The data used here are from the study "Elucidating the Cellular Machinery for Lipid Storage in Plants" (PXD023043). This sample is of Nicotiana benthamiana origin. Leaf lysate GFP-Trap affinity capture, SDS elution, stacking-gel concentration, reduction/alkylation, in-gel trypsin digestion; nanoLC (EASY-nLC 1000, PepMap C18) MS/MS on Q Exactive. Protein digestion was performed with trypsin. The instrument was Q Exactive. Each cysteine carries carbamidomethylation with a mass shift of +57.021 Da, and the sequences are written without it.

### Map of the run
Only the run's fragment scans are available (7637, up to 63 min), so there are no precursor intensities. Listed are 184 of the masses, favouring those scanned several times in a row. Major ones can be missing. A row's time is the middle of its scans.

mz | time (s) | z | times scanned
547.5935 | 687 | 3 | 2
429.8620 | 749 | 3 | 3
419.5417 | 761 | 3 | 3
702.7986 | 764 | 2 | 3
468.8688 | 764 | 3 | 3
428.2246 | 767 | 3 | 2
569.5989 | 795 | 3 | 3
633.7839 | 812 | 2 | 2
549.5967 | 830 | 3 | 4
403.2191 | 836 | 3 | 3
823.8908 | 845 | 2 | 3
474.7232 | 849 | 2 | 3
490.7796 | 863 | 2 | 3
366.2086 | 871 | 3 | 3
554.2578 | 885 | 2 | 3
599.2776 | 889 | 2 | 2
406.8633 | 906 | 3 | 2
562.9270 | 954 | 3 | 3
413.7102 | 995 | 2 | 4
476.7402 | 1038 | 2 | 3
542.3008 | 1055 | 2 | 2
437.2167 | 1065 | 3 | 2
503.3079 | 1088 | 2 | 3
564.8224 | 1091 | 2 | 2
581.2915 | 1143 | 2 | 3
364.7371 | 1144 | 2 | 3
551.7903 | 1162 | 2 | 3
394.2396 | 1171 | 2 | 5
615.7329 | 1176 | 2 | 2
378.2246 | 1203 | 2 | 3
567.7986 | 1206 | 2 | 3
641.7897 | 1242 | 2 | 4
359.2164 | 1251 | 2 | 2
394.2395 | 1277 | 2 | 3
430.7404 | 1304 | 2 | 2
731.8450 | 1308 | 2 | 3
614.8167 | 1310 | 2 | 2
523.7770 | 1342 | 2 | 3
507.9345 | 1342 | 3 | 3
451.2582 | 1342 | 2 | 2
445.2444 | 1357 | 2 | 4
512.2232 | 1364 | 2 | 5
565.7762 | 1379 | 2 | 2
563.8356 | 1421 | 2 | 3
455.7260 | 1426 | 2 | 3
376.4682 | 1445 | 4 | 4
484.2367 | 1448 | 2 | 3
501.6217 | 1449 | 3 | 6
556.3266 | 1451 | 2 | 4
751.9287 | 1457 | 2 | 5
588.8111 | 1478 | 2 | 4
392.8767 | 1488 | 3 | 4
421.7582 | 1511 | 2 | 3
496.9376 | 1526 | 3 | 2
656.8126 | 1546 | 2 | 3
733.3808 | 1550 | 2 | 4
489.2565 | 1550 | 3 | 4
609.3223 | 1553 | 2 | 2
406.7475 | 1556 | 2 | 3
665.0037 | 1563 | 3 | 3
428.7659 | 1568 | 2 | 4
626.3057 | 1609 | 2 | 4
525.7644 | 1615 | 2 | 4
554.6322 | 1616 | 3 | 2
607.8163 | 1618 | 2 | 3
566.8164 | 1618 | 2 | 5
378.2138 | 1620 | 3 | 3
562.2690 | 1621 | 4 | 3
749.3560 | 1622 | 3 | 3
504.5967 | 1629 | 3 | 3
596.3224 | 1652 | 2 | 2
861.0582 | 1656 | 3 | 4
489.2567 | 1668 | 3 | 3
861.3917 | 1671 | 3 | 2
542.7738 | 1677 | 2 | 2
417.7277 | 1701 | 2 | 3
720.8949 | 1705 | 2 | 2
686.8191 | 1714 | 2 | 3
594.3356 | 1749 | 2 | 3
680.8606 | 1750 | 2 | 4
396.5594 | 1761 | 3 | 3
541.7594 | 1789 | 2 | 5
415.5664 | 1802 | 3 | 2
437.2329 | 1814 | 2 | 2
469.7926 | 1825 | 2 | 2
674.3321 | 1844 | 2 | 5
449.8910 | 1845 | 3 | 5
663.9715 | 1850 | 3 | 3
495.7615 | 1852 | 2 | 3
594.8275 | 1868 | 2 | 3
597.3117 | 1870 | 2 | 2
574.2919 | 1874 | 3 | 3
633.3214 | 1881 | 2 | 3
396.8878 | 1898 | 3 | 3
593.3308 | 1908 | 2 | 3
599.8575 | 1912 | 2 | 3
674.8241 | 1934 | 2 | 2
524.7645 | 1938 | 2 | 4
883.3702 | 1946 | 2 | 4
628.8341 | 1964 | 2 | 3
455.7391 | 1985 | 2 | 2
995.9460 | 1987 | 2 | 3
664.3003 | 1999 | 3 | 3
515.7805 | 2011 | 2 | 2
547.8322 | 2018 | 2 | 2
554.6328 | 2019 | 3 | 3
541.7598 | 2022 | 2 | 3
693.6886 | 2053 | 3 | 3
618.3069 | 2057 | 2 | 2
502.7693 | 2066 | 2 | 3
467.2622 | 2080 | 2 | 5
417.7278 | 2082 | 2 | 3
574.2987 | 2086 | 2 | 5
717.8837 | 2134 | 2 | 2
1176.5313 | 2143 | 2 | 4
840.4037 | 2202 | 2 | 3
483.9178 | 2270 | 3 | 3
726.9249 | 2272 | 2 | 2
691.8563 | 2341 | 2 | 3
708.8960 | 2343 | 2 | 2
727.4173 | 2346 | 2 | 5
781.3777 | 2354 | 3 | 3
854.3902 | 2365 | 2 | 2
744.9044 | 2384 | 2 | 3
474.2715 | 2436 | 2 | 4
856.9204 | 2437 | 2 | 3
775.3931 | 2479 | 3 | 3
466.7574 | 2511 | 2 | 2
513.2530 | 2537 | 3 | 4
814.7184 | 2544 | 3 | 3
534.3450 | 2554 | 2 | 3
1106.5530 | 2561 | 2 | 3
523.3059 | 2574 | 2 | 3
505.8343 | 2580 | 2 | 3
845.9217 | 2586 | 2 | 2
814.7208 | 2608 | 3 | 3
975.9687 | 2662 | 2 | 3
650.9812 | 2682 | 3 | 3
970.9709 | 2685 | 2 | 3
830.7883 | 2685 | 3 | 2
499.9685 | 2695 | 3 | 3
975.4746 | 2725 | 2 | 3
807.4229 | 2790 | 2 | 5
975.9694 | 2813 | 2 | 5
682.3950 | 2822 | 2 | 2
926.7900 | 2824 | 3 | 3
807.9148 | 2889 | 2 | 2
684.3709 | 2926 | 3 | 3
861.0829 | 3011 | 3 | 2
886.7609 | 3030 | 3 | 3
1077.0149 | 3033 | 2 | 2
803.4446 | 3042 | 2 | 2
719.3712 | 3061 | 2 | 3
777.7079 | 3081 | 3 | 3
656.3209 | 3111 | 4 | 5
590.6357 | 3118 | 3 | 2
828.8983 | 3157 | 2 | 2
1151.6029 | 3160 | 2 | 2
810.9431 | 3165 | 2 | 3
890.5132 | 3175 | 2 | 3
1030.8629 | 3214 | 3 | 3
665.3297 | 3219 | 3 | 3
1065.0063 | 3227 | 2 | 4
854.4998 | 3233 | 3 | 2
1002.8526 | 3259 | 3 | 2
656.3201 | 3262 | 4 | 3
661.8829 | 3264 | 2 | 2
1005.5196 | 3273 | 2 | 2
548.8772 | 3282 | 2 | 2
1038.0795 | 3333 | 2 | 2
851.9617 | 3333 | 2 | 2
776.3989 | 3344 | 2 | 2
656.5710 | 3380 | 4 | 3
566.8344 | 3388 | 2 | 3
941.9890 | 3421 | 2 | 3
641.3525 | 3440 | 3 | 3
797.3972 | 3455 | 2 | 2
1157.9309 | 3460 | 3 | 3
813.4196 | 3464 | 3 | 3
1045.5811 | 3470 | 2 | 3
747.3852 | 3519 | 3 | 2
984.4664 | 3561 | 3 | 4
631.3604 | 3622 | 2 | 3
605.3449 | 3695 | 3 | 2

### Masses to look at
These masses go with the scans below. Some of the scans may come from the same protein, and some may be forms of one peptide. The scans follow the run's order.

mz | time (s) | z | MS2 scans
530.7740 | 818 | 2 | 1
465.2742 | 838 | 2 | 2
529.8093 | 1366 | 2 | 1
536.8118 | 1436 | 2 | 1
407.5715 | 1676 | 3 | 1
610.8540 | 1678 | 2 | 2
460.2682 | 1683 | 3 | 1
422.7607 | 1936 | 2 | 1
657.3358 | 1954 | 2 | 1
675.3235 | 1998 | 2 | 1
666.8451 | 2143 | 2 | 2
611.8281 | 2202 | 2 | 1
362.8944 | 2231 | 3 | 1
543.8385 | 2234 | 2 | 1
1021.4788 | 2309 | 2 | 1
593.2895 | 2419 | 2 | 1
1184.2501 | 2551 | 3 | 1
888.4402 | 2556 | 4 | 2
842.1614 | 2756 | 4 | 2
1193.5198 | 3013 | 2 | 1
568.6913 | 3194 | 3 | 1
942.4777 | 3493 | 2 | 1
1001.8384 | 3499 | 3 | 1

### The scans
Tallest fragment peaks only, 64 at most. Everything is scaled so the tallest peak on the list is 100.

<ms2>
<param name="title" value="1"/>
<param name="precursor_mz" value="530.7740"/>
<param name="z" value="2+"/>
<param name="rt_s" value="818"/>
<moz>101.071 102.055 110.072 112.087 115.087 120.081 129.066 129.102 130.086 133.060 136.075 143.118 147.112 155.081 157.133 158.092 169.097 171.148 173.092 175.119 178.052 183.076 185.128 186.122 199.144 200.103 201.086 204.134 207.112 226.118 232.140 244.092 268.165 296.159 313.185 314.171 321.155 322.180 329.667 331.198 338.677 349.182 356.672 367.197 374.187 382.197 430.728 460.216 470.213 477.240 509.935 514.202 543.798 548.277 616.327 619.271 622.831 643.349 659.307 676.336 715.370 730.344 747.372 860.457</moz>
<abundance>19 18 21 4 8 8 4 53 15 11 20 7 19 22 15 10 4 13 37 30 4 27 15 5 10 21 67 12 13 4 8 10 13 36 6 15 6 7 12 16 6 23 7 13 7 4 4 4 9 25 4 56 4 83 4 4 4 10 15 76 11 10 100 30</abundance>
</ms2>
Suggested sequence: EALAQAQSSR (confidence 99%)
Peak identities: 101.071 imm Q, 102.055 a1, 112.087 imm R-NH3, 157.133 internal AL-CO, 158.092 y1-NH3, 173.092 a2, 175.119 y1, 183.076 b2-H2O, 185.128 internal AL, 200.103 internal AQ, 201.086 b2, 296.159 b3-H2O, 313.185 internal LAQ, 314.171 b3, 329.667 y6-H2O²⁺, 349.182 y3, 367.197 b4-H2O, 374.187 y7²⁺, 430.728 y8²⁺, 460.216 y4-NH3, 477.240 y4, 548.277 y5, 659.307 y6-NH3, 676.336 y6, 730.344 y7-NH3, 747.372 y7, 860.457 y8

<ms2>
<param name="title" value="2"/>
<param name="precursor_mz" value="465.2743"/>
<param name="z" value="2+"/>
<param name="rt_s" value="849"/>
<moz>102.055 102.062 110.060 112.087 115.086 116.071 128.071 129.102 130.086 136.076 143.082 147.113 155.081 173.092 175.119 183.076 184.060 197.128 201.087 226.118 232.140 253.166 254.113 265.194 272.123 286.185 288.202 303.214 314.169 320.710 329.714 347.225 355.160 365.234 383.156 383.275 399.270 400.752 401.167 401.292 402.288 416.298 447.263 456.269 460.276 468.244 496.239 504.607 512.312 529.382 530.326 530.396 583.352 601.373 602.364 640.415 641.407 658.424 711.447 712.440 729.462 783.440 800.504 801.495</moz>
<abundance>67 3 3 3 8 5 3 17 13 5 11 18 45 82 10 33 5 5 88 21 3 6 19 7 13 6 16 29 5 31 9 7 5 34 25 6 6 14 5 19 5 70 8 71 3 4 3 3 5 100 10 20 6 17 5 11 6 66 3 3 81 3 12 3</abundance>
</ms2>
Suggested sequence: EAAEIIRK (confidence 99%)
Peak identities: 102.055 a1, 112.087 imm R-NH3, 115.086 internal AA-CO, 129.102 y1-H2O, 130.086 y1-NH3, 143.082 internal AA, 147.113 y1, 173.092 a2, 183.076 b2-H2O, 201.087 b2, 254.113 b3-H2O, 265.194 y4²⁺, 272.123 b3, 286.185 y2-NH3, 303.214 y2, 314.169 internal AEI, 320.710 y5-H2O²⁺, 329.714 y5²⁺, 365.234 y6²⁺, 383.156 b4-H2O, 383.275 internal IIR, 399.270 y3-NH3, 400.752 y7²⁺, 401.167 b4, 416.298 y3, 456.269 prec-H2O²⁺, 496.239 b5-H2O, 529.382 y4, 640.415 y5-H2O, 658.424 y5, 711.447 y6-H2O, 712.440 y6-NH3, 729.462 y6, 783.440 b7, 800.504 y7

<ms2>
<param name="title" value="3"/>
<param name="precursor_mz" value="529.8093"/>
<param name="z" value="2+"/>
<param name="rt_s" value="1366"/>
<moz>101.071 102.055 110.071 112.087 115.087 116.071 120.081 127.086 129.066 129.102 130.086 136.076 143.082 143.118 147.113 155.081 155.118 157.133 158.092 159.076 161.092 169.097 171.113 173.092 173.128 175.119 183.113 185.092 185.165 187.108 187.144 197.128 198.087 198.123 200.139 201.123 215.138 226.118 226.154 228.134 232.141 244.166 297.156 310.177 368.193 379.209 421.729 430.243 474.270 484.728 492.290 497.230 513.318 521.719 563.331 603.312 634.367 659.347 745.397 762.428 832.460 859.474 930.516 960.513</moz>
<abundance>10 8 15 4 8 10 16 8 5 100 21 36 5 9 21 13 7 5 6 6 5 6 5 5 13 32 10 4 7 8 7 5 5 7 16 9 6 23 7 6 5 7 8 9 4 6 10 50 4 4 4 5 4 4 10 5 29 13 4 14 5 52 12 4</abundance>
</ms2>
Suggested sequence: KAPQAALGFR (confidence 99%)
Peak identities: 101.071 imm Q, 112.087 imm R-NH3, 120.081 imm F, 158.092 y1-NH3, 175.119 y1, 183.113 b2-NH3, 200.139 b2, 297.156 internal APQ, 368.193 internal APQA, 379.209 y3, 421.729 y8-NH3²⁺, 430.243 y8²⁺, 492.290 y4, 563.331 y5, 634.367 y6, 745.397 y7-NH3, 762.428 y7, 859.474 y8, 930.516 y9

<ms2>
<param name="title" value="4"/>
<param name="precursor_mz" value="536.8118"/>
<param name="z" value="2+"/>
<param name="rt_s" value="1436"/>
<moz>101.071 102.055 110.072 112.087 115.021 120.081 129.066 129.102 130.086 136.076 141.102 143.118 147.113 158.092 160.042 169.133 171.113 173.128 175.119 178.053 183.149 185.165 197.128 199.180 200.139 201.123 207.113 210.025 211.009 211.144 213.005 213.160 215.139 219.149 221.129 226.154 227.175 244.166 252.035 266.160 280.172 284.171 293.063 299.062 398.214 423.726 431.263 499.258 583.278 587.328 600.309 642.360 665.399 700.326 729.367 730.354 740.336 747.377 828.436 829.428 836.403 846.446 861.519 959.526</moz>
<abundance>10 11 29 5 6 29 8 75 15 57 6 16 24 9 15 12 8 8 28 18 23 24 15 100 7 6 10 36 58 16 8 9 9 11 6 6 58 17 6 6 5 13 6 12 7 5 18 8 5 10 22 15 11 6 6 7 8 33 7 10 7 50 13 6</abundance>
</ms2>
Suggested sequence: IIVFTTNHK (confidence 99%)
Peak identities: 110.072 imm H, 120.081 imm F, 129.102 y1-H2O, 130.086 y1-NH3, 147.113 y1, 199.180 a2, 227.175 b2, 266.160 y2-H2O, 284.171 y2, 398.214 y3, 423.726 y7²⁺, 499.258 y4, 583.278 y5-NH3, 600.309 y5, 729.367 y6-H2O, 730.354 y6-NH3, 747.377 y6, 828.436 y7-H2O, 846.446 y7, 959.526 y8

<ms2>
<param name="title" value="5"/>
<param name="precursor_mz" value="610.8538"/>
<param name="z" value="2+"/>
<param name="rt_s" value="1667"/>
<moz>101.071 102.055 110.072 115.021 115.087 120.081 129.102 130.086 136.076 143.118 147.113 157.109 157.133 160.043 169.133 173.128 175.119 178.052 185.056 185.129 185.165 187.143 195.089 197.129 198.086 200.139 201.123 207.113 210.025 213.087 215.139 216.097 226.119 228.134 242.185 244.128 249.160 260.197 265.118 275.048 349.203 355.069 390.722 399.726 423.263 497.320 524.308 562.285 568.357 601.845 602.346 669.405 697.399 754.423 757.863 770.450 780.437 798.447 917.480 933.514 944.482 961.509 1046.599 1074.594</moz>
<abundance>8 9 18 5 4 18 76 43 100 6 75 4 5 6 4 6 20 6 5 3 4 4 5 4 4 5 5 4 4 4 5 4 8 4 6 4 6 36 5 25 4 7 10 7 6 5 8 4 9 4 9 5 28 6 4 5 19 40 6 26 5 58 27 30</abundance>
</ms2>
Suggested sequence: RVQLAETYLK (confidence 99%)
Peak identities: 101.071 imm Q, 102.055 imm E, 129.102 y1-H2O, 130.086 y1-NH3, 136.076 imm Y, 147.113 y1, 157.133 internal LA-CO, 185.129 internal LA, 200.139 internal VQ-CO, 228.134 internal VQ, 242.185 y2-H2O, 260.197 y2, 265.118 internal TY, 349.203 b6²⁺, 390.722 b7-H2O²⁺, 399.726 b7²⁺, 423.263 y3, 497.320 b4, 524.308 y4, 568.357 b5, 601.845 prec-H2O²⁺, 602.346 prec-NH3²⁺, 669.405 a6, 697.399 b6, 770.450 a7, 780.437 b7-H2O, 798.447 b7, 933.514 a8, 944.482 b8-NH3, 961.509 b8, 1046.599 a9, 1074.594 b9

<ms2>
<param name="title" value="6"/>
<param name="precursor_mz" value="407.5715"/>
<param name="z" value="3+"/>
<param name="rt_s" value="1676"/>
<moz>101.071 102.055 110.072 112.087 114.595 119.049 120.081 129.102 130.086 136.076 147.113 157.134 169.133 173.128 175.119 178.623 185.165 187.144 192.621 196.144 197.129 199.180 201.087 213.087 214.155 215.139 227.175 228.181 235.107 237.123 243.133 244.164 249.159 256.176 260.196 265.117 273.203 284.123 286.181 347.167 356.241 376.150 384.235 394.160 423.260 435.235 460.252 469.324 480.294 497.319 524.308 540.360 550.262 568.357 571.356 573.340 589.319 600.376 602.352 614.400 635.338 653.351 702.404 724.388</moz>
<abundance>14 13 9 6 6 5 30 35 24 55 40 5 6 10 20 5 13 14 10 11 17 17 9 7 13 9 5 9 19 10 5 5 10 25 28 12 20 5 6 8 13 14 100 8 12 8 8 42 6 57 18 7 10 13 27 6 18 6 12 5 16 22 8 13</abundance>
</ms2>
Same neutral mass as scan 5, at another charge and at about the same time. Recurring here: that scan's b4, b5, y1, y2, y3 and y4.
Suggested sequence: RVQLAETYLK (confidence 99%)
Peak identities: 101.071 imm Q, 102.055 imm E, 112.087 imm R-NH3, 120.081 b2-NH3²⁺, 129.102 y1-H2O, 130.086 y1-NH3, 136.076 imm Y, 147.113 y1, 192.621 b3²⁺, 201.087 internal AE, 228.181 a2, 237.123 internal TY-CO, 256.176 b2, 260.196 y2, 265.117 internal TY, 356.241 a3, 376.150 internal ETY-H2O, 384.235 b3, 394.160 internal ETY, 423.260 y3, 469.324 a4, 480.294 b4-NH3, 497.319 b4, 524.308 y4, 540.360 a5, 568.357 b5, 635.338 y5-H2O, 653.351 y5, 724.388 y6

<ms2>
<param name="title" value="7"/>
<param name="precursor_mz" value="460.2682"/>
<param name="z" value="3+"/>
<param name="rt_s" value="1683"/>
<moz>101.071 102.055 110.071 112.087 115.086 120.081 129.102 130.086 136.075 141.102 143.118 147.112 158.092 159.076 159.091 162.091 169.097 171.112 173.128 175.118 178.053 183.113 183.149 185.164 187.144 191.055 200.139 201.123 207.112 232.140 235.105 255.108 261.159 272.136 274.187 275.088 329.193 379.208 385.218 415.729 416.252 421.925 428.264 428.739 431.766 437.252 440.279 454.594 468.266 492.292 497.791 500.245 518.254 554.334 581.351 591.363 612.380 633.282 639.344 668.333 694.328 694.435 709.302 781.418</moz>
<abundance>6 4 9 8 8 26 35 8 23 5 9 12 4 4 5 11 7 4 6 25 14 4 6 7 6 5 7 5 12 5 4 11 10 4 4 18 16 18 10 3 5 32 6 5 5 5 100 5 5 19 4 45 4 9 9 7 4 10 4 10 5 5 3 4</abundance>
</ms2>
Suggested sequence: DRLDPALLRPGR (confidence 99%)
Peak identities: 112.087 imm R-NH3, 158.092 y1-NH3, 175.118 y1, 232.140 y2, 255.108 b2-NH3, 272.136 b2, 329.193 y3, 385.218 b3, 421.925 y11³⁺, 431.766 y8-NH3²⁺, 440.279 y8²⁺, 454.594 prec-NH3³⁺, 468.266 y4-NH3, 497.791 y9²⁺, 500.245 b4, 554.334 y10²⁺, 581.351 y5-NH3, 668.333 b6, 694.435 y6-NH3, 781.418 b7

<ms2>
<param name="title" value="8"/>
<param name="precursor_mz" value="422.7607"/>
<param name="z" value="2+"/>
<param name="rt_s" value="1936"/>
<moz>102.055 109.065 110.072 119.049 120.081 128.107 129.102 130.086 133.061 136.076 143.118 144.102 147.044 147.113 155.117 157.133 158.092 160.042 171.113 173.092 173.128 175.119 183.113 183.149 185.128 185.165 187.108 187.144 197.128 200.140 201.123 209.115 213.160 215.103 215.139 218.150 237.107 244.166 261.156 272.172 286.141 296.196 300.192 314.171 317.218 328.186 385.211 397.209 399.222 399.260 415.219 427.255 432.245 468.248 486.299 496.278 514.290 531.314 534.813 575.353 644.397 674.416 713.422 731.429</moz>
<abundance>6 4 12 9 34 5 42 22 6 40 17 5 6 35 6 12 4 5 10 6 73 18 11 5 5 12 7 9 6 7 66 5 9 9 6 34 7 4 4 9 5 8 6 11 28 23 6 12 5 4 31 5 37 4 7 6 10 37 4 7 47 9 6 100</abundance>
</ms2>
Suggested sequence: ISLVDVAK (confidence 99%)
Peak identities: 129.102 y1-H2O, 130.086 y1-NH3, 143.118 internal VA-CO, 147.113 y1, 171.113 internal VA, 173.128 a2, 183.113 b2-H2O, 185.165 internal LV-CO, 187.108 internal VD-CO, 200.140 y2-H2O, 201.123 b2, 213.160 internal LV, 215.103 internal VD, 218.150 y2, 286.141 internal DVA, 296.196 b3-H2O, 300.192 y3-NH3, 314.171 internal VDV, 317.218 y3, 328.186 internal LVD, 415.219 y4-NH3, 427.255 internal LVDV, 432.245 y4, 514.290 y5-NH3, 531.314 y5, 644.397 y6, 713.422 y7-H2O, 731.429 y7

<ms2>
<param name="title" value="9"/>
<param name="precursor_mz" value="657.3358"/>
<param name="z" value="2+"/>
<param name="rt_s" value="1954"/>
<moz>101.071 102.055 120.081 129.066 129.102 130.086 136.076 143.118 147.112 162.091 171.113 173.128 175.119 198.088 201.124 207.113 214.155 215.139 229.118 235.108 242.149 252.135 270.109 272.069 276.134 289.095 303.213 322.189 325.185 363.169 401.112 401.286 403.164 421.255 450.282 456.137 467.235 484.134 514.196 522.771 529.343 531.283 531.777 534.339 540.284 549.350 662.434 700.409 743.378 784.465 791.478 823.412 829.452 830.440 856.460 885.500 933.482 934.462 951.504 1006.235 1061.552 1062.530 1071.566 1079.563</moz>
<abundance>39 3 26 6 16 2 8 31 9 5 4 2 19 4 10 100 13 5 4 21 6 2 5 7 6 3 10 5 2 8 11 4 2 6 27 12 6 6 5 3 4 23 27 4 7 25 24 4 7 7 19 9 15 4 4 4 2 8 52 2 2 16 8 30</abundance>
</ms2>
Suggested sequence: SFQCELVFRK (confidence 99%)
Peak identities: 101.071 imm Q, 102.055 imm E, 120.081 imm F, 129.102 y1-H2O, 130.086 y1-NH3, 147.112 y1, 207.113 a2, 235.108 b2, 276.134 internal FQ, 289.095 internal QC, 303.213 y2, 363.169 b3, 403.164 internal CEL, 450.282 y3, 531.283 y8-H2O²⁺, 531.777 y8-NH3²⁺, 540.284 y8²⁺, 549.350 y4, 662.434 y5, 791.478 y6, 951.504 y7, 1061.552 y8-H2O, 1062.530 y8-NH3, 1079.563 y8

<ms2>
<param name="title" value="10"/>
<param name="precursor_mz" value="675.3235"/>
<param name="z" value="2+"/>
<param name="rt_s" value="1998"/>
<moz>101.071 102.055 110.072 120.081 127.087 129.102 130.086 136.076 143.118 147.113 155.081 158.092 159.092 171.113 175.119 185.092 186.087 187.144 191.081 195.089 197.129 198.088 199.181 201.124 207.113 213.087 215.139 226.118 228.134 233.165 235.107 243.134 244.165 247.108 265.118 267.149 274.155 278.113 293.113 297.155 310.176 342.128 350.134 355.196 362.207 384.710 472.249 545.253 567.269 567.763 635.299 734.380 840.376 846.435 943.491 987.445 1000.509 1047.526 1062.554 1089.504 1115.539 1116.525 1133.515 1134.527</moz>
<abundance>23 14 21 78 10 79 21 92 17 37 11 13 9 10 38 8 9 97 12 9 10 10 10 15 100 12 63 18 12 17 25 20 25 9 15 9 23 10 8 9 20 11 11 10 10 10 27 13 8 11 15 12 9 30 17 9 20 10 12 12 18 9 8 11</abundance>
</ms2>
Suggested sequence: SFDGPPTFEQPK (confidence 99%)
Peak identities: 101.071 imm Q, 102.055 imm E, 120.081 imm F, 129.102 y1-H2O, 130.086 y1-NH3, 147.113 y1, 207.113 a2, 235.107 b2, 244.165 y2, 350.134 b3, 355.196 y3-NH3, 472.249 y8²⁺, 846.435 y7, 943.491 y8, 1000.509 y9, 1115.539 y10

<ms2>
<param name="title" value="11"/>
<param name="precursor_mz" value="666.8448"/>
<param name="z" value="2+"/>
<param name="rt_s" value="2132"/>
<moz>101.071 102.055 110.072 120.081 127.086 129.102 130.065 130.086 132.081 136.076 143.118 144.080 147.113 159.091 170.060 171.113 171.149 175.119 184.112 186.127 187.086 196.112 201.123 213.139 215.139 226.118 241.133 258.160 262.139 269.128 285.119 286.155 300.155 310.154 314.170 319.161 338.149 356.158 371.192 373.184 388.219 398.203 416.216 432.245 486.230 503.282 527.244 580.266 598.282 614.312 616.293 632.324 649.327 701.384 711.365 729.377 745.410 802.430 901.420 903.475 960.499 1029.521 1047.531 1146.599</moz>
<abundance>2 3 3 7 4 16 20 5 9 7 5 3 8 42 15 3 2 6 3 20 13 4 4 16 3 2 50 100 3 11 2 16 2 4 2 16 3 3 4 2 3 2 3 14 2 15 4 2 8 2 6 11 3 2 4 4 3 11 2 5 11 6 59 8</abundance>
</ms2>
Suggested sequence: WVSGTGIEAIGDK (confidence 99%)
Peak identities: 102.055 imm E, 129.102 y1-H2O, 130.086 y1-NH3, 143.118 internal GI-CO, 147.113 y1, 159.091 imm W, 171.113 internal GI, 258.160 a2, 262.139 y2, 286.155 b2, 300.155 internal GIE, 314.170 internal IEA, 319.161 y3, 371.192 internal GIEA, 373.184 b3, 432.245 y4, 503.282 y5, 614.312 y6-H2O, 632.324 y6, 745.410 y7, 802.430 y8, 903.475 y9, 960.499 y10, 1029.521 y11-H2O, 1047.531 y11, 1146.599 y12

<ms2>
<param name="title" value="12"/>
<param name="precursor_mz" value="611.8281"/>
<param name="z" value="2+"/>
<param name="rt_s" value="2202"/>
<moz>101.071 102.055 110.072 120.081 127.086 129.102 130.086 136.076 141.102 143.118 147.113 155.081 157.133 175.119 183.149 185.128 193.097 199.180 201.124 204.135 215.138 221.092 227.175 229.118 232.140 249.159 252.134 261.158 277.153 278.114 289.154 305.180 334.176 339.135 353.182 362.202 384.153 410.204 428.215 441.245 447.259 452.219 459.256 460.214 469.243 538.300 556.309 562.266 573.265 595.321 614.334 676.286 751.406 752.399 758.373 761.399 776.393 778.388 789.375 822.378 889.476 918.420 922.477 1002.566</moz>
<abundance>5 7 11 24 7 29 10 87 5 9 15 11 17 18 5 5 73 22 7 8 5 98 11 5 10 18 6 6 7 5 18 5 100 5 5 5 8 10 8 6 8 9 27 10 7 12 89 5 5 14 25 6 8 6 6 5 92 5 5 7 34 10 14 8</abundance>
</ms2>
Suggested sequence: GYLLYGPPGTGK (confidence 99%)
Peak identities: 127.086 internal GP-CO, 129.102 y1-H2O, 130.086 y1-NH3, 136.076 imm Y, 147.113 y1, 155.081 internal GP, 193.097 a2, 199.180 internal LL-CO, 204.135 y2, 221.092 b2, 227.175 internal LL, 249.159 internal YL-CO, 252.134 internal GPP, 277.153 internal YL, 305.180 y3, 334.176 b3, 353.182 internal PPGT, 362.202 y4, 410.204 internal PPGTG, 441.245 y5-H2O, 447.259 b4, 459.256 y5, 538.300 y6-H2O, 556.309 y6, 595.321 y7-H2O, 776.393 y8, 889.476 y9, 1002.566 y10

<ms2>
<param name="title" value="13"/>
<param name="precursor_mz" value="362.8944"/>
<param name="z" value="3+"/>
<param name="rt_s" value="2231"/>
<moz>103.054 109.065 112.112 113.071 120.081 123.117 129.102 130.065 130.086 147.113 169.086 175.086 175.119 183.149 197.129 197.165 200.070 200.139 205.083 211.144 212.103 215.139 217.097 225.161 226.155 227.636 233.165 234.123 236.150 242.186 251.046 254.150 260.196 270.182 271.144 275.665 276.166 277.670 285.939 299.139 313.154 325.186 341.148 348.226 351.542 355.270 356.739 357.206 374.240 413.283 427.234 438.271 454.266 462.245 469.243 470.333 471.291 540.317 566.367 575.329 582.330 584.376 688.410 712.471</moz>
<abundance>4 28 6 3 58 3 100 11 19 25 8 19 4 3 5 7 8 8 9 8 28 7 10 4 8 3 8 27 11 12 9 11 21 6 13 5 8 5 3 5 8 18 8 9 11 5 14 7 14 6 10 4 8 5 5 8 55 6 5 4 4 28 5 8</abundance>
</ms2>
Suggested sequence: NFLKLPNIK (confidence 99%)
Peak identities: 120.081 imm F, 129.102 y1-H2O, 130.086 y1-NH3, 147.113 y1, 227.636 y4-NH3²⁺, 234.123 a2, 236.150 y4²⁺, 242.186 y2-H2O, 260.196 y2, 325.186 internal LPN, 348.226 y6-NH3²⁺, 355.270 internal LKL, 356.739 y6²⁺, 374.240 y3, 413.283 y7²⁺, 438.271 internal LPNI, 454.266 y4-NH3, 471.291 y4, 584.376 y5, 712.471 y6

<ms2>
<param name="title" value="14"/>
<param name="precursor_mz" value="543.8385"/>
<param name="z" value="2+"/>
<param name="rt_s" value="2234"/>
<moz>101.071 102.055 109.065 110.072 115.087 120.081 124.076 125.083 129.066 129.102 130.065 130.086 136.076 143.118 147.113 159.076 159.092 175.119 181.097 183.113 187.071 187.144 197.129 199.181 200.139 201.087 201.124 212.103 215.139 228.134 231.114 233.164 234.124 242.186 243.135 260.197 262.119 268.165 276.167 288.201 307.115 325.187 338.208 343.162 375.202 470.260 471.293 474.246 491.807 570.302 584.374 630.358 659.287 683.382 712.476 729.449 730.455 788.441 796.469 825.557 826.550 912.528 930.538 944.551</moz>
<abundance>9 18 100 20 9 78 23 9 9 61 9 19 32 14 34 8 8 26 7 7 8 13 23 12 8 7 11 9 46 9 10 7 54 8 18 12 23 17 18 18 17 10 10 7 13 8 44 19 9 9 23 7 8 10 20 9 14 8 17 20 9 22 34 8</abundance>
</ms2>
Same neutral mass as scan 13, at another charge and at about the same time. The peaks in common include scan 13's y1, y2, y4, y5 and y6.
Suggested sequence: NFLKLPNIK (confidence 99%)
Peak identities: 120.081 imm F, 129.102 y1-H2O, 130.086 y1-NH3, 147.113 y1, 234.124 a2, 242.186 y2-H2O, 260.197 y2, 262.119 b2, 325.187 internal LPN, 375.202 b3, 471.293 y4, 584.374 y5, 712.476 y6, 825.557 y7

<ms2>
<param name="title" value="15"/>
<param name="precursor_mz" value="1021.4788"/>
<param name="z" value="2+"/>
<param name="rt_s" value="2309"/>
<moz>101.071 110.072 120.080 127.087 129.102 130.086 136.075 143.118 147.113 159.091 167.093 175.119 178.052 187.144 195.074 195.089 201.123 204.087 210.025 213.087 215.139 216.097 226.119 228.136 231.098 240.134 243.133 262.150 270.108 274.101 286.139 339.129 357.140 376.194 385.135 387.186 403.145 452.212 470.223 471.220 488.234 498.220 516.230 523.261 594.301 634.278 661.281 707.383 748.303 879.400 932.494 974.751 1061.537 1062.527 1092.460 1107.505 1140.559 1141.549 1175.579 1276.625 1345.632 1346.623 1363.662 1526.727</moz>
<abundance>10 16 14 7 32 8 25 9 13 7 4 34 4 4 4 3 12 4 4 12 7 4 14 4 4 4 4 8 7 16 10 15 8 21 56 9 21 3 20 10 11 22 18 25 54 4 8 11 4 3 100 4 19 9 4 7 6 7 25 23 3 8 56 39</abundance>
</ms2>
Suggested sequence: ETGDIYSTNEPQIAFNSR (confidence 99%)
Peak identities: 101.071 imm Q, 120.080 imm F, 136.075 imm Y, 175.119 y1, 213.087 b2-H2O, 216.097 internal TN, 226.119 internal PQ, 231.098 b2, 262.150 y2, 270.108 b3-H2O, 274.101 internal TGD, 286.139 internal GDI, 376.194 y3, 385.135 b4-H2O, 387.186 internal TGDI, 403.145 b4, 488.234 a5, 498.220 b5-H2O, 516.230 b5, 523.261 y4, 594.301 y5, 661.281 b6-H2O, 707.383 y6, 932.494 y8, 1061.537 y9, 1175.579 y10, 1276.625 y11, 1346.623 y12-NH3, 1363.662 y12, 1526.727 y13

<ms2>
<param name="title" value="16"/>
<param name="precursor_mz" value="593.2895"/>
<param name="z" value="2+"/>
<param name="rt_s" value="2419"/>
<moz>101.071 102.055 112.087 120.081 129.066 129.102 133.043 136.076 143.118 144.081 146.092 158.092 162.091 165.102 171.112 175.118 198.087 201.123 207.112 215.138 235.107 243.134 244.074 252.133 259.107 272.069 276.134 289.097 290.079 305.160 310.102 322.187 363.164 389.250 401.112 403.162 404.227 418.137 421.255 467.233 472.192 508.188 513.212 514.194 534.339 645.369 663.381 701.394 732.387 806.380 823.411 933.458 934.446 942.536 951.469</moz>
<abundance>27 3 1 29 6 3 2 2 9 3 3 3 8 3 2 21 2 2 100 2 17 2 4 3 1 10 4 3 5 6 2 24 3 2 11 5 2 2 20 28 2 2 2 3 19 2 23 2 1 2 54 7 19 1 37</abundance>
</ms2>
Relative to scan 9, the neutral mass is about 128.09 Da lighter. Shared peaks include that scan's b2 and b3. Shifted by that mass: that scan's y2 to 175.118 (y1 here), y3 to 322.187 (y2 here), y4 to 421.255 (y3 here), y5 to 534.339 (y4 here), y6 to 663.381 (y5 here).
Suggested sequence: SFQCELVFR (confidence 99%)
Peak identities: 101.071 imm Q, 102.055 imm E, 112.087 imm R-NH3, 120.081 imm F, 133.043 imm C(cam), 158.092 y1-NH3, 175.118 y1, 207.112 a2, 215.138 internal EL-CO, 235.107 b2, 243.134 internal EL, 272.069 internal CE-H2O, 276.134 internal FQ, 289.097 internal QC, 290.079 internal CE, 305.160 y2-NH3, 322.187 y2, 363.164 b3, 403.162 internal CEL, 404.227 y3-NH3, 418.137 internal QCE, 421.255 y3, 467.233 y7-H2O²⁺, 534.339 y4, 645.369 y5-H2O, 663.381 y5, 806.380 y6-NH3, 823.411 y6, 933.458 y7-H2O, 934.446 y7-NH3, 951.469 y7

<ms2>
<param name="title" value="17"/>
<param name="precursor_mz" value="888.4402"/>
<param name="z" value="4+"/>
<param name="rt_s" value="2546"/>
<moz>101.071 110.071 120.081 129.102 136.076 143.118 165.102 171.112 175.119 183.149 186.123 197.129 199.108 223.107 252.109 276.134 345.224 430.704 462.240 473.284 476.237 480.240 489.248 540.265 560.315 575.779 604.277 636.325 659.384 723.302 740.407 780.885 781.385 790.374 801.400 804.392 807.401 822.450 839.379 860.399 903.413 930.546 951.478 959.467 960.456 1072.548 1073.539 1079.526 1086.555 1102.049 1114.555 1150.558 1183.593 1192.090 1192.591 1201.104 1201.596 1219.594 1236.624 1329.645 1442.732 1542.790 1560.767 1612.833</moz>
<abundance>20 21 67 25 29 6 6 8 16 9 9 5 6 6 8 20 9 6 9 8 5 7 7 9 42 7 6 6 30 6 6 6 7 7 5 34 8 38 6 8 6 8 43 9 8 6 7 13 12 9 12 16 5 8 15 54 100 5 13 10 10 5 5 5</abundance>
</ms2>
Suggested sequence: GKGM[Oxidation]VDSLFQAPTGTGTHHAVLQSYEYVSQGLR (confidence 99%)
Peak identities: 101.071 imm Q, 110.071 imm H, 120.081 imm F, 136.076 imm Y, 143.118 internal AV-CO, 171.112 internal AV, 175.119 y1, 186.123 b2, 199.108 internal PT, 276.134 internal FQ, 345.224 y3, 473.284 y4, 476.237 b9²⁺, 489.248 b5, 540.265 b10²⁺, 560.315 y5, 575.779 b11²⁺, 604.277 b6, 659.384 y6, 804.392 b8, 822.450 y7, 1073.539 y19²⁺, 1079.526 b10, 1086.555 b11-CH4SO, 1102.049 y20²⁺, 1114.555 y9, 1150.558 b11, 1192.090 y22-H2O²⁺, 1192.591 y22-NH3²⁺, 1201.104 y22²⁺, 1201.596 y10, 1236.624 y23²⁺, 1329.645 y11, 1442.732 y12, 1612.833 y14

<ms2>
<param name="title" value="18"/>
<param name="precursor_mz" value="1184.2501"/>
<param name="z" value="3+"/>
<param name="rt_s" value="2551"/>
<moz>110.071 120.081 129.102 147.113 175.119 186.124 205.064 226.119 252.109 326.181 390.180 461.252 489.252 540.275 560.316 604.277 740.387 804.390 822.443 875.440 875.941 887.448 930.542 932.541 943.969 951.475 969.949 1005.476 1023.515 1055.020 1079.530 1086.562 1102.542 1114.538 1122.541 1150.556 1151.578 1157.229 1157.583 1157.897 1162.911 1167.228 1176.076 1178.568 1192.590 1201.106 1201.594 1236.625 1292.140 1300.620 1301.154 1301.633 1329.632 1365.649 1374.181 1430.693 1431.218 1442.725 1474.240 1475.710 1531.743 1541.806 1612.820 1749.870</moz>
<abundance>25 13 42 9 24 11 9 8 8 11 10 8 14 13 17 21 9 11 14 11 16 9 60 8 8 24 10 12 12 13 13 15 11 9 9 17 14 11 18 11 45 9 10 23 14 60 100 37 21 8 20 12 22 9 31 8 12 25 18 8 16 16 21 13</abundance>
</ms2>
Same neutral mass as scan 17, at another charge and at about the same time. Recurring here: scan 17's y7, y9, y10, y11, y12, y14, y22²⁺ and y23²⁺.
Suggested sequence: GKGM[Oxidation]VDSLFQAPTGTGTHHAVLQSYEYVSQGLR (confidence 99%)
Peak identities: 110.071 imm H, 120.081 imm F, 175.119 y1, 186.124 b2, 205.064 internal GM[Oxidation], 226.119 b3-NH3, 326.181 b4-CH4SO, 390.180 b4, 461.252 a5, 489.252 b5, 540.275 b6-CH4SO, 560.316 y5, 604.277 b6, 804.390 b8, 822.443 y7, 875.440 y15²⁺, 875.941 y15²⁺ isotope, 943.969 y16²⁺, 951.475 b9, 969.949 b19²⁺, 1005.476 b20²⁺, 1055.020 b21²⁺, 1079.530 b10, 1086.562 b11-CH4SO, 1102.542 b22-H2O²⁺, 1114.538 y9, 1122.541 y31³⁺, 1150.556 b11, 1162.911 prec-CH4SO³⁺, 1178.568 prec-NH3³⁺, 1192.590 y22-NH3²⁺, 1201.106 y22²⁺, 1201.594 y10, 1236.625 y23²⁺, 1292.140 b25-NH3²⁺, 1300.620 b25²⁺, 1329.632 y11, 1365.649 y25-NH3²⁺, 1374.181 y25²⁺, 1442.725 y12, 1474.240 y27²⁺, 1531.743 y28²⁺, 1541.806 y13, 1612.820 y14, 1749.870 y15

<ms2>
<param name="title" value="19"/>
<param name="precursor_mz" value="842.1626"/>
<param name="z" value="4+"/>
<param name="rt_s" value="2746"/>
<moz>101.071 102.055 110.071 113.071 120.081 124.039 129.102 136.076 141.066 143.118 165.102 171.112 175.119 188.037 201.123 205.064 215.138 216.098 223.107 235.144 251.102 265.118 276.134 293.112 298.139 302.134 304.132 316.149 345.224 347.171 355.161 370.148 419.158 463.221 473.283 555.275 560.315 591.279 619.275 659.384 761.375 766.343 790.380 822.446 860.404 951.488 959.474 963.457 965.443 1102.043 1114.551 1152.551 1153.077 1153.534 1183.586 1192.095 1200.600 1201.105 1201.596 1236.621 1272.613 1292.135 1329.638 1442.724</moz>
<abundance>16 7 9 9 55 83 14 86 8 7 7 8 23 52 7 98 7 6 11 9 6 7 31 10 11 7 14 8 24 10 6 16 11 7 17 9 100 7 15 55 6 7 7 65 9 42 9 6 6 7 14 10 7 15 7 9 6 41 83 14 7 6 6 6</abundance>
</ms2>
Compared with scan 18, this peptide measures about 185.11 Da lighter. Shared peaks include scan 18's y1, y5, y7, y9, y11, y12, y22²⁺ and y23²⁺. Moved by the same mass: that scan's b8 to 619.275 (b6 here), b11 to 965.443 (b9 here).
Suggested sequence: GM[Oxidation]VDSLFQAPTGTGTHHAVLQSYEYVSQGLR (confidence 99%)
Peak identities: 101.071 imm Q, 102.055 imm E, 110.071 imm H, 120.081 imm F, 136.076 imm Y, 141.066 b2-CH4SO, 143.118 internal AV-CO, 171.112 internal AV, 175.119 y1, 201.123 internal SL, 205.064 b2, 216.098 internal QS, 223.107 internal SY-CO, 251.102 internal SY, 265.118 internal YE-CO, 276.134 a3, 293.112 internal YE, 298.139 internal DSL-H2O, 302.134 internal VDS, 304.132 b3, 316.149 internal DSL, 345.224 y3, 347.171 internal FQA, 355.161 b4-CH4SO, 419.158 b4, 463.221 internal DSLF, 473.283 y4, 555.275 b6-CH4SO, 560.315 y5, 591.279 a6, 619.275 b6, 659.384 y6, 766.343 b7, 822.446 y7, 951.488 y8, 965.443 b9, 1102.043 y20²⁺, 1114.551 y9, 1192.095 y22-H2O²⁺, 1201.105 y22²⁺, 1236.621 y23²⁺, 1292.135 y24-NH3²⁺, 1329.638 y11, 1442.724 y12

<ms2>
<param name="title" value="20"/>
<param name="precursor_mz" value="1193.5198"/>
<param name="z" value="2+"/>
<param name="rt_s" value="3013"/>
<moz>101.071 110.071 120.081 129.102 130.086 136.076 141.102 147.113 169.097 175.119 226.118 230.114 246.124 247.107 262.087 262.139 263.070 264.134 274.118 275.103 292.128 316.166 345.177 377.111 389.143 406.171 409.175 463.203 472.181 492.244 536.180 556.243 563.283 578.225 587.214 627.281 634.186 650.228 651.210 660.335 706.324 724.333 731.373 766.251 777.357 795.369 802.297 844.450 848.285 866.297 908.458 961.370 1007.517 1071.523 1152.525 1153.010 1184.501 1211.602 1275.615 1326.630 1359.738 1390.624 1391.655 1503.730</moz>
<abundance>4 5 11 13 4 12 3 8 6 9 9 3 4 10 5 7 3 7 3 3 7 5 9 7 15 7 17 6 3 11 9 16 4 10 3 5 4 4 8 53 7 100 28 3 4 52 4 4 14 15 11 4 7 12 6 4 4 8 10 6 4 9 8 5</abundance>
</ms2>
Suggested sequence: QYNM[Oxidation]DNTLDGFYIAPSFMDK (confidence 99%)
Peak identities: 101.071 a1, 120.081 imm F, 129.102 y1-H2O, 130.086 y1-NH3, 136.076 imm Y, 141.102 internal AP-CO, 147.113 y1, 169.097 internal AP, 262.087 internal NM[Oxidation], 262.139 y2, 263.070 internal M[Oxidation]D, 264.134 a2, 274.118 b2-H2O, 275.103 b2-NH3, 292.128 b2, 377.111 internal NM[Oxidation]D, 389.143 b3-NH3, 406.171 b3, 463.203 internal PSFM, 536.180 b4-NH3, 578.225 internal PSFMD, 627.281 y5, 650.228 b5-H2O, 651.210 b5-NH3, 706.324 y6-H2O, 724.333 y6, 777.357 y7-H2O, 795.369 y7, 866.297 b7-NH3, 908.458 y8, 1071.523 y9, 1184.501 prec-H2O²⁺, 1275.615 y11, 1390.624 y12, 1503.730 y13

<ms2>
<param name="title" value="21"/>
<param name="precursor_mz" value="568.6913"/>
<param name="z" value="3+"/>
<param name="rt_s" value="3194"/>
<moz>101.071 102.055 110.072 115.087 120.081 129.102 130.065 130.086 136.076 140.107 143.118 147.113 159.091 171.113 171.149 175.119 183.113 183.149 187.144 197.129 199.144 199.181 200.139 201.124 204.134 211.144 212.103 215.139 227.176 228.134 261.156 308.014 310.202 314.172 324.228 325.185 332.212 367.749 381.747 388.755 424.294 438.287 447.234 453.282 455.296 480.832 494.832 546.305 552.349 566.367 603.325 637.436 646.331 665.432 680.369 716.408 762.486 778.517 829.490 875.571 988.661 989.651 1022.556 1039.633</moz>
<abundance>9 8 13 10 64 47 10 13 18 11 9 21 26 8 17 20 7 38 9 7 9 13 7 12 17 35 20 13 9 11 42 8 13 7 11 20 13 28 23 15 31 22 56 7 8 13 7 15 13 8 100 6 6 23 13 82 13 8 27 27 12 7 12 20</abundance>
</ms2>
Suggested sequence: LPNIKVPLILGVWGGK (confidence 99%)
Peak identities: 129.102 y1-H2O, 130.086 y1-NH3, 143.118 internal LG-CO, 147.113 y1, 159.091 imm W, 171.113 internal LG, 183.149 a2, 197.129 internal VP, 199.181 internal LI-CO, 200.139 internal NI-CO, 204.134 y2, 211.144 b2, 212.103 internal PN, 227.176 internal LI, 228.134 internal NI, 261.156 y3, 324.228 internal PLI, 325.185 b3, 381.747 b7²⁺, 438.287 b8²⁺, 447.234 y4, 453.282 internal PNIK, 455.296 internal NIKV, 494.832 b9²⁺, 546.305 y5, 552.349 internal PNIKV, 566.367 b5, 603.325 y6, 637.436 a6, 665.432 b6, 716.408 y7, 762.486 b7, 829.490 y8, 875.571 b8, 988.661 b9, 1039.633 y10

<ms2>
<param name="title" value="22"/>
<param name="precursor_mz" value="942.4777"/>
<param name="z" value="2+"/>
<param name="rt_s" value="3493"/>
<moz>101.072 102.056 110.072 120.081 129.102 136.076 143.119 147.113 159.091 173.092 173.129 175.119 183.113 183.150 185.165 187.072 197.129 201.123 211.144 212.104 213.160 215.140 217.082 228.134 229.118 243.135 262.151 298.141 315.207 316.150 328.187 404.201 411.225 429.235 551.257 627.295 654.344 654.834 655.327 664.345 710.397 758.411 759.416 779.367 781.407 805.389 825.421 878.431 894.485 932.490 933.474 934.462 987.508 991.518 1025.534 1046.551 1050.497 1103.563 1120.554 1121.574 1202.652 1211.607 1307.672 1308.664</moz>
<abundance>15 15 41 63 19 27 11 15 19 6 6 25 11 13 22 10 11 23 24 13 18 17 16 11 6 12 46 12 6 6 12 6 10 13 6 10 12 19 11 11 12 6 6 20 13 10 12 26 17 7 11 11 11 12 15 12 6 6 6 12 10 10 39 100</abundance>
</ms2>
Suggested sequence: IVDTFPGQ[Deamidated]SIDFFGALR (confidence 95%)
Peak identities: 120.081 imm F, 175.119 y1, 185.165 a2, 213.160 b2, 298.141 internal VDT-H2O, 316.150 internal VDT, 328.187 b3, 411.225 b4-H2O, 429.235 b4, 654.834 y12²⁺, 710.397 y6, 825.421 y7, 933.474 prec-H2O²⁺, 1025.534 y9, 1211.607 y11, 1308.664 y12

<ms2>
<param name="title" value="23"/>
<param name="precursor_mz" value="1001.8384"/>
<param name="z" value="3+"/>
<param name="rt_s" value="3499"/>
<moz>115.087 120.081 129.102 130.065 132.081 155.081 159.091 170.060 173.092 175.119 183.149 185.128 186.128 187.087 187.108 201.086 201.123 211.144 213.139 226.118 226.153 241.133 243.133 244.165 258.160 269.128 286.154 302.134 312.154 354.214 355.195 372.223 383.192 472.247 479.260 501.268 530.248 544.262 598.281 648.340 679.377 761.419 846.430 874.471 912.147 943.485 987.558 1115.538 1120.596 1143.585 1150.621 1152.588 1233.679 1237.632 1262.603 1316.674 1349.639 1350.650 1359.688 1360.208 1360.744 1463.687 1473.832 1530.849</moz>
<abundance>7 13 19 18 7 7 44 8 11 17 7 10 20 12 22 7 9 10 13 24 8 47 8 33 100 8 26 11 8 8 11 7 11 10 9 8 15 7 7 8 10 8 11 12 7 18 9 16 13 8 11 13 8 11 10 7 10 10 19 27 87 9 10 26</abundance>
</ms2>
Against scan 10, the neutral mass is about 1653.86 Da heavier. Recurring here: that scan's y2, y7, y8, y8²⁺ and y10.
Suggested sequence: WVSGTGIEAIGDKLLNSFDGPPTFEQPK (confidence 90%)
Peak identities: 120.081 imm F, 129.102 y1-H2O, 159.091 imm W, 226.153 y2-H2O, 244.165 y2, 258.160 a2, 286.154 b2, 354.214 y3-H2O, 355.195 y3-NH3, 372.223 y3, 472.247 y8²⁺, 501.268 y4, 648.340 y5, 846.430 y7, 943.485 y8, 1115.538 y10, 1143.585 y21-NH3²⁺, 1262.603 y11, 1349.639 y12, 1350.650 y12 isotope, 1359.688 y26²⁺, 1463.687 y13

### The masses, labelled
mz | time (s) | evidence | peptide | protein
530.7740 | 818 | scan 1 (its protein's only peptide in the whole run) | EALAQAQSSR | Dedicator of cytokinesis protein 7 isoform X1 (A0A1U7WGA9) (rests on one peptide)
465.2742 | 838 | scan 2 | EAAEIIRK | RCA (or a close relative)
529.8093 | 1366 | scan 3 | KAPQAALGFR | 21D7
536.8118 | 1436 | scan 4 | IIVFTTNHK | AAA-ATPase At3g50940 (A0A1S3YKD5)
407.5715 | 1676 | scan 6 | RVQLAETYLK | RCA
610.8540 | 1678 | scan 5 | RVQLAETYLK | RCA
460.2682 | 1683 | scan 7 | DRLDPALLRPGR | AAA-ATPase At3g50940 (A0A1S3YKD5)
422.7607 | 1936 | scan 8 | ISLVDVAK | 21D7
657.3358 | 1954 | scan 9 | SFQCELVFRK | RCA (or a close relative)
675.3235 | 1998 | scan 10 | SFDGPPTFEQPK | RCA (or a close relative)
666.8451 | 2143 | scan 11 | WVSGTGIEAIGDK | RCA
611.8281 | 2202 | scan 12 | GYLLYGPPGTGK | AAA-ATPase At3g50940 (A0A1S3YKD5)
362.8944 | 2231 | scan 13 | NFLKLPNIK | RCA (or a close relative)
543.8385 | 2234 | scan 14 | NFLKLPNIK | RCA (or a close relative)
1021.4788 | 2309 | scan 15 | ETGDIYSTNEPQIAFNSR | 21D7
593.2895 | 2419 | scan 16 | SFQCELVFR | RCA (or a close relative)
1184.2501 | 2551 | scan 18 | GKGM[Oxidation]VDSLFQAPTGTGTHHAVLQSYEYVSQGLR | RCA (or a close relative)
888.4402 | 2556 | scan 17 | GKGM[Oxidation]VDSLFQAPTGTGTHHAVLQSYEYVSQGLR | RCA (or a close relative)
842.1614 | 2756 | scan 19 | GM[Oxidation]VDSLFQAPTGTGTHHAVLQSYEYVSQGLR | RCA (or a close relative)
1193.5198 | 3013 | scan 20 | QYNM[Oxidation]DNTLDGFYIAPSFMDK | RCA
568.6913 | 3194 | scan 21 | LPNIKVPLILGVWGGK | RCA
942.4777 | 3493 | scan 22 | IVDTFPGQ[Deamidated]SIDFFGALR | RCA
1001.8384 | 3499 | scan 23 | WVSGTGIEAIGDKLLNSFDGPPTFEQPK | RCA

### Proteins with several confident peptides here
- Scans 2, 5, 6, 9, 10, 11, 13, 14, 16, 17, 18, 19, 20, 21, 22 and 23: 13 peptides of Ribulose bisphosphate carboxylase/oxygenase activase 2, chloroplastic (RCA, Q40565, Nicotiana tabacum). These scans cover residues 92-144, 152-171, 176-185, 216-223, 337-353, 364-391 and 413-422 of its 439 residues. 7 of the peptides could also come from a close relative.
- Scans 3, 8 and 15: 3 peptides of Probable 26S proteasome non-ATPase regulatory subunit 3 (21D7, P93768, Nicotiana tabacum). These scans cover residues 269-278, 370-377 and 418-435 of its 488 residues.
- Scans 4, 7 and 12: 3 peptides of AAA-ATPase At3g50940 (LOC107777233, A0A1S3YKD5, Nicotiana tabacum). These scans cover residues 259-270 and 378-398 of its 502 residues.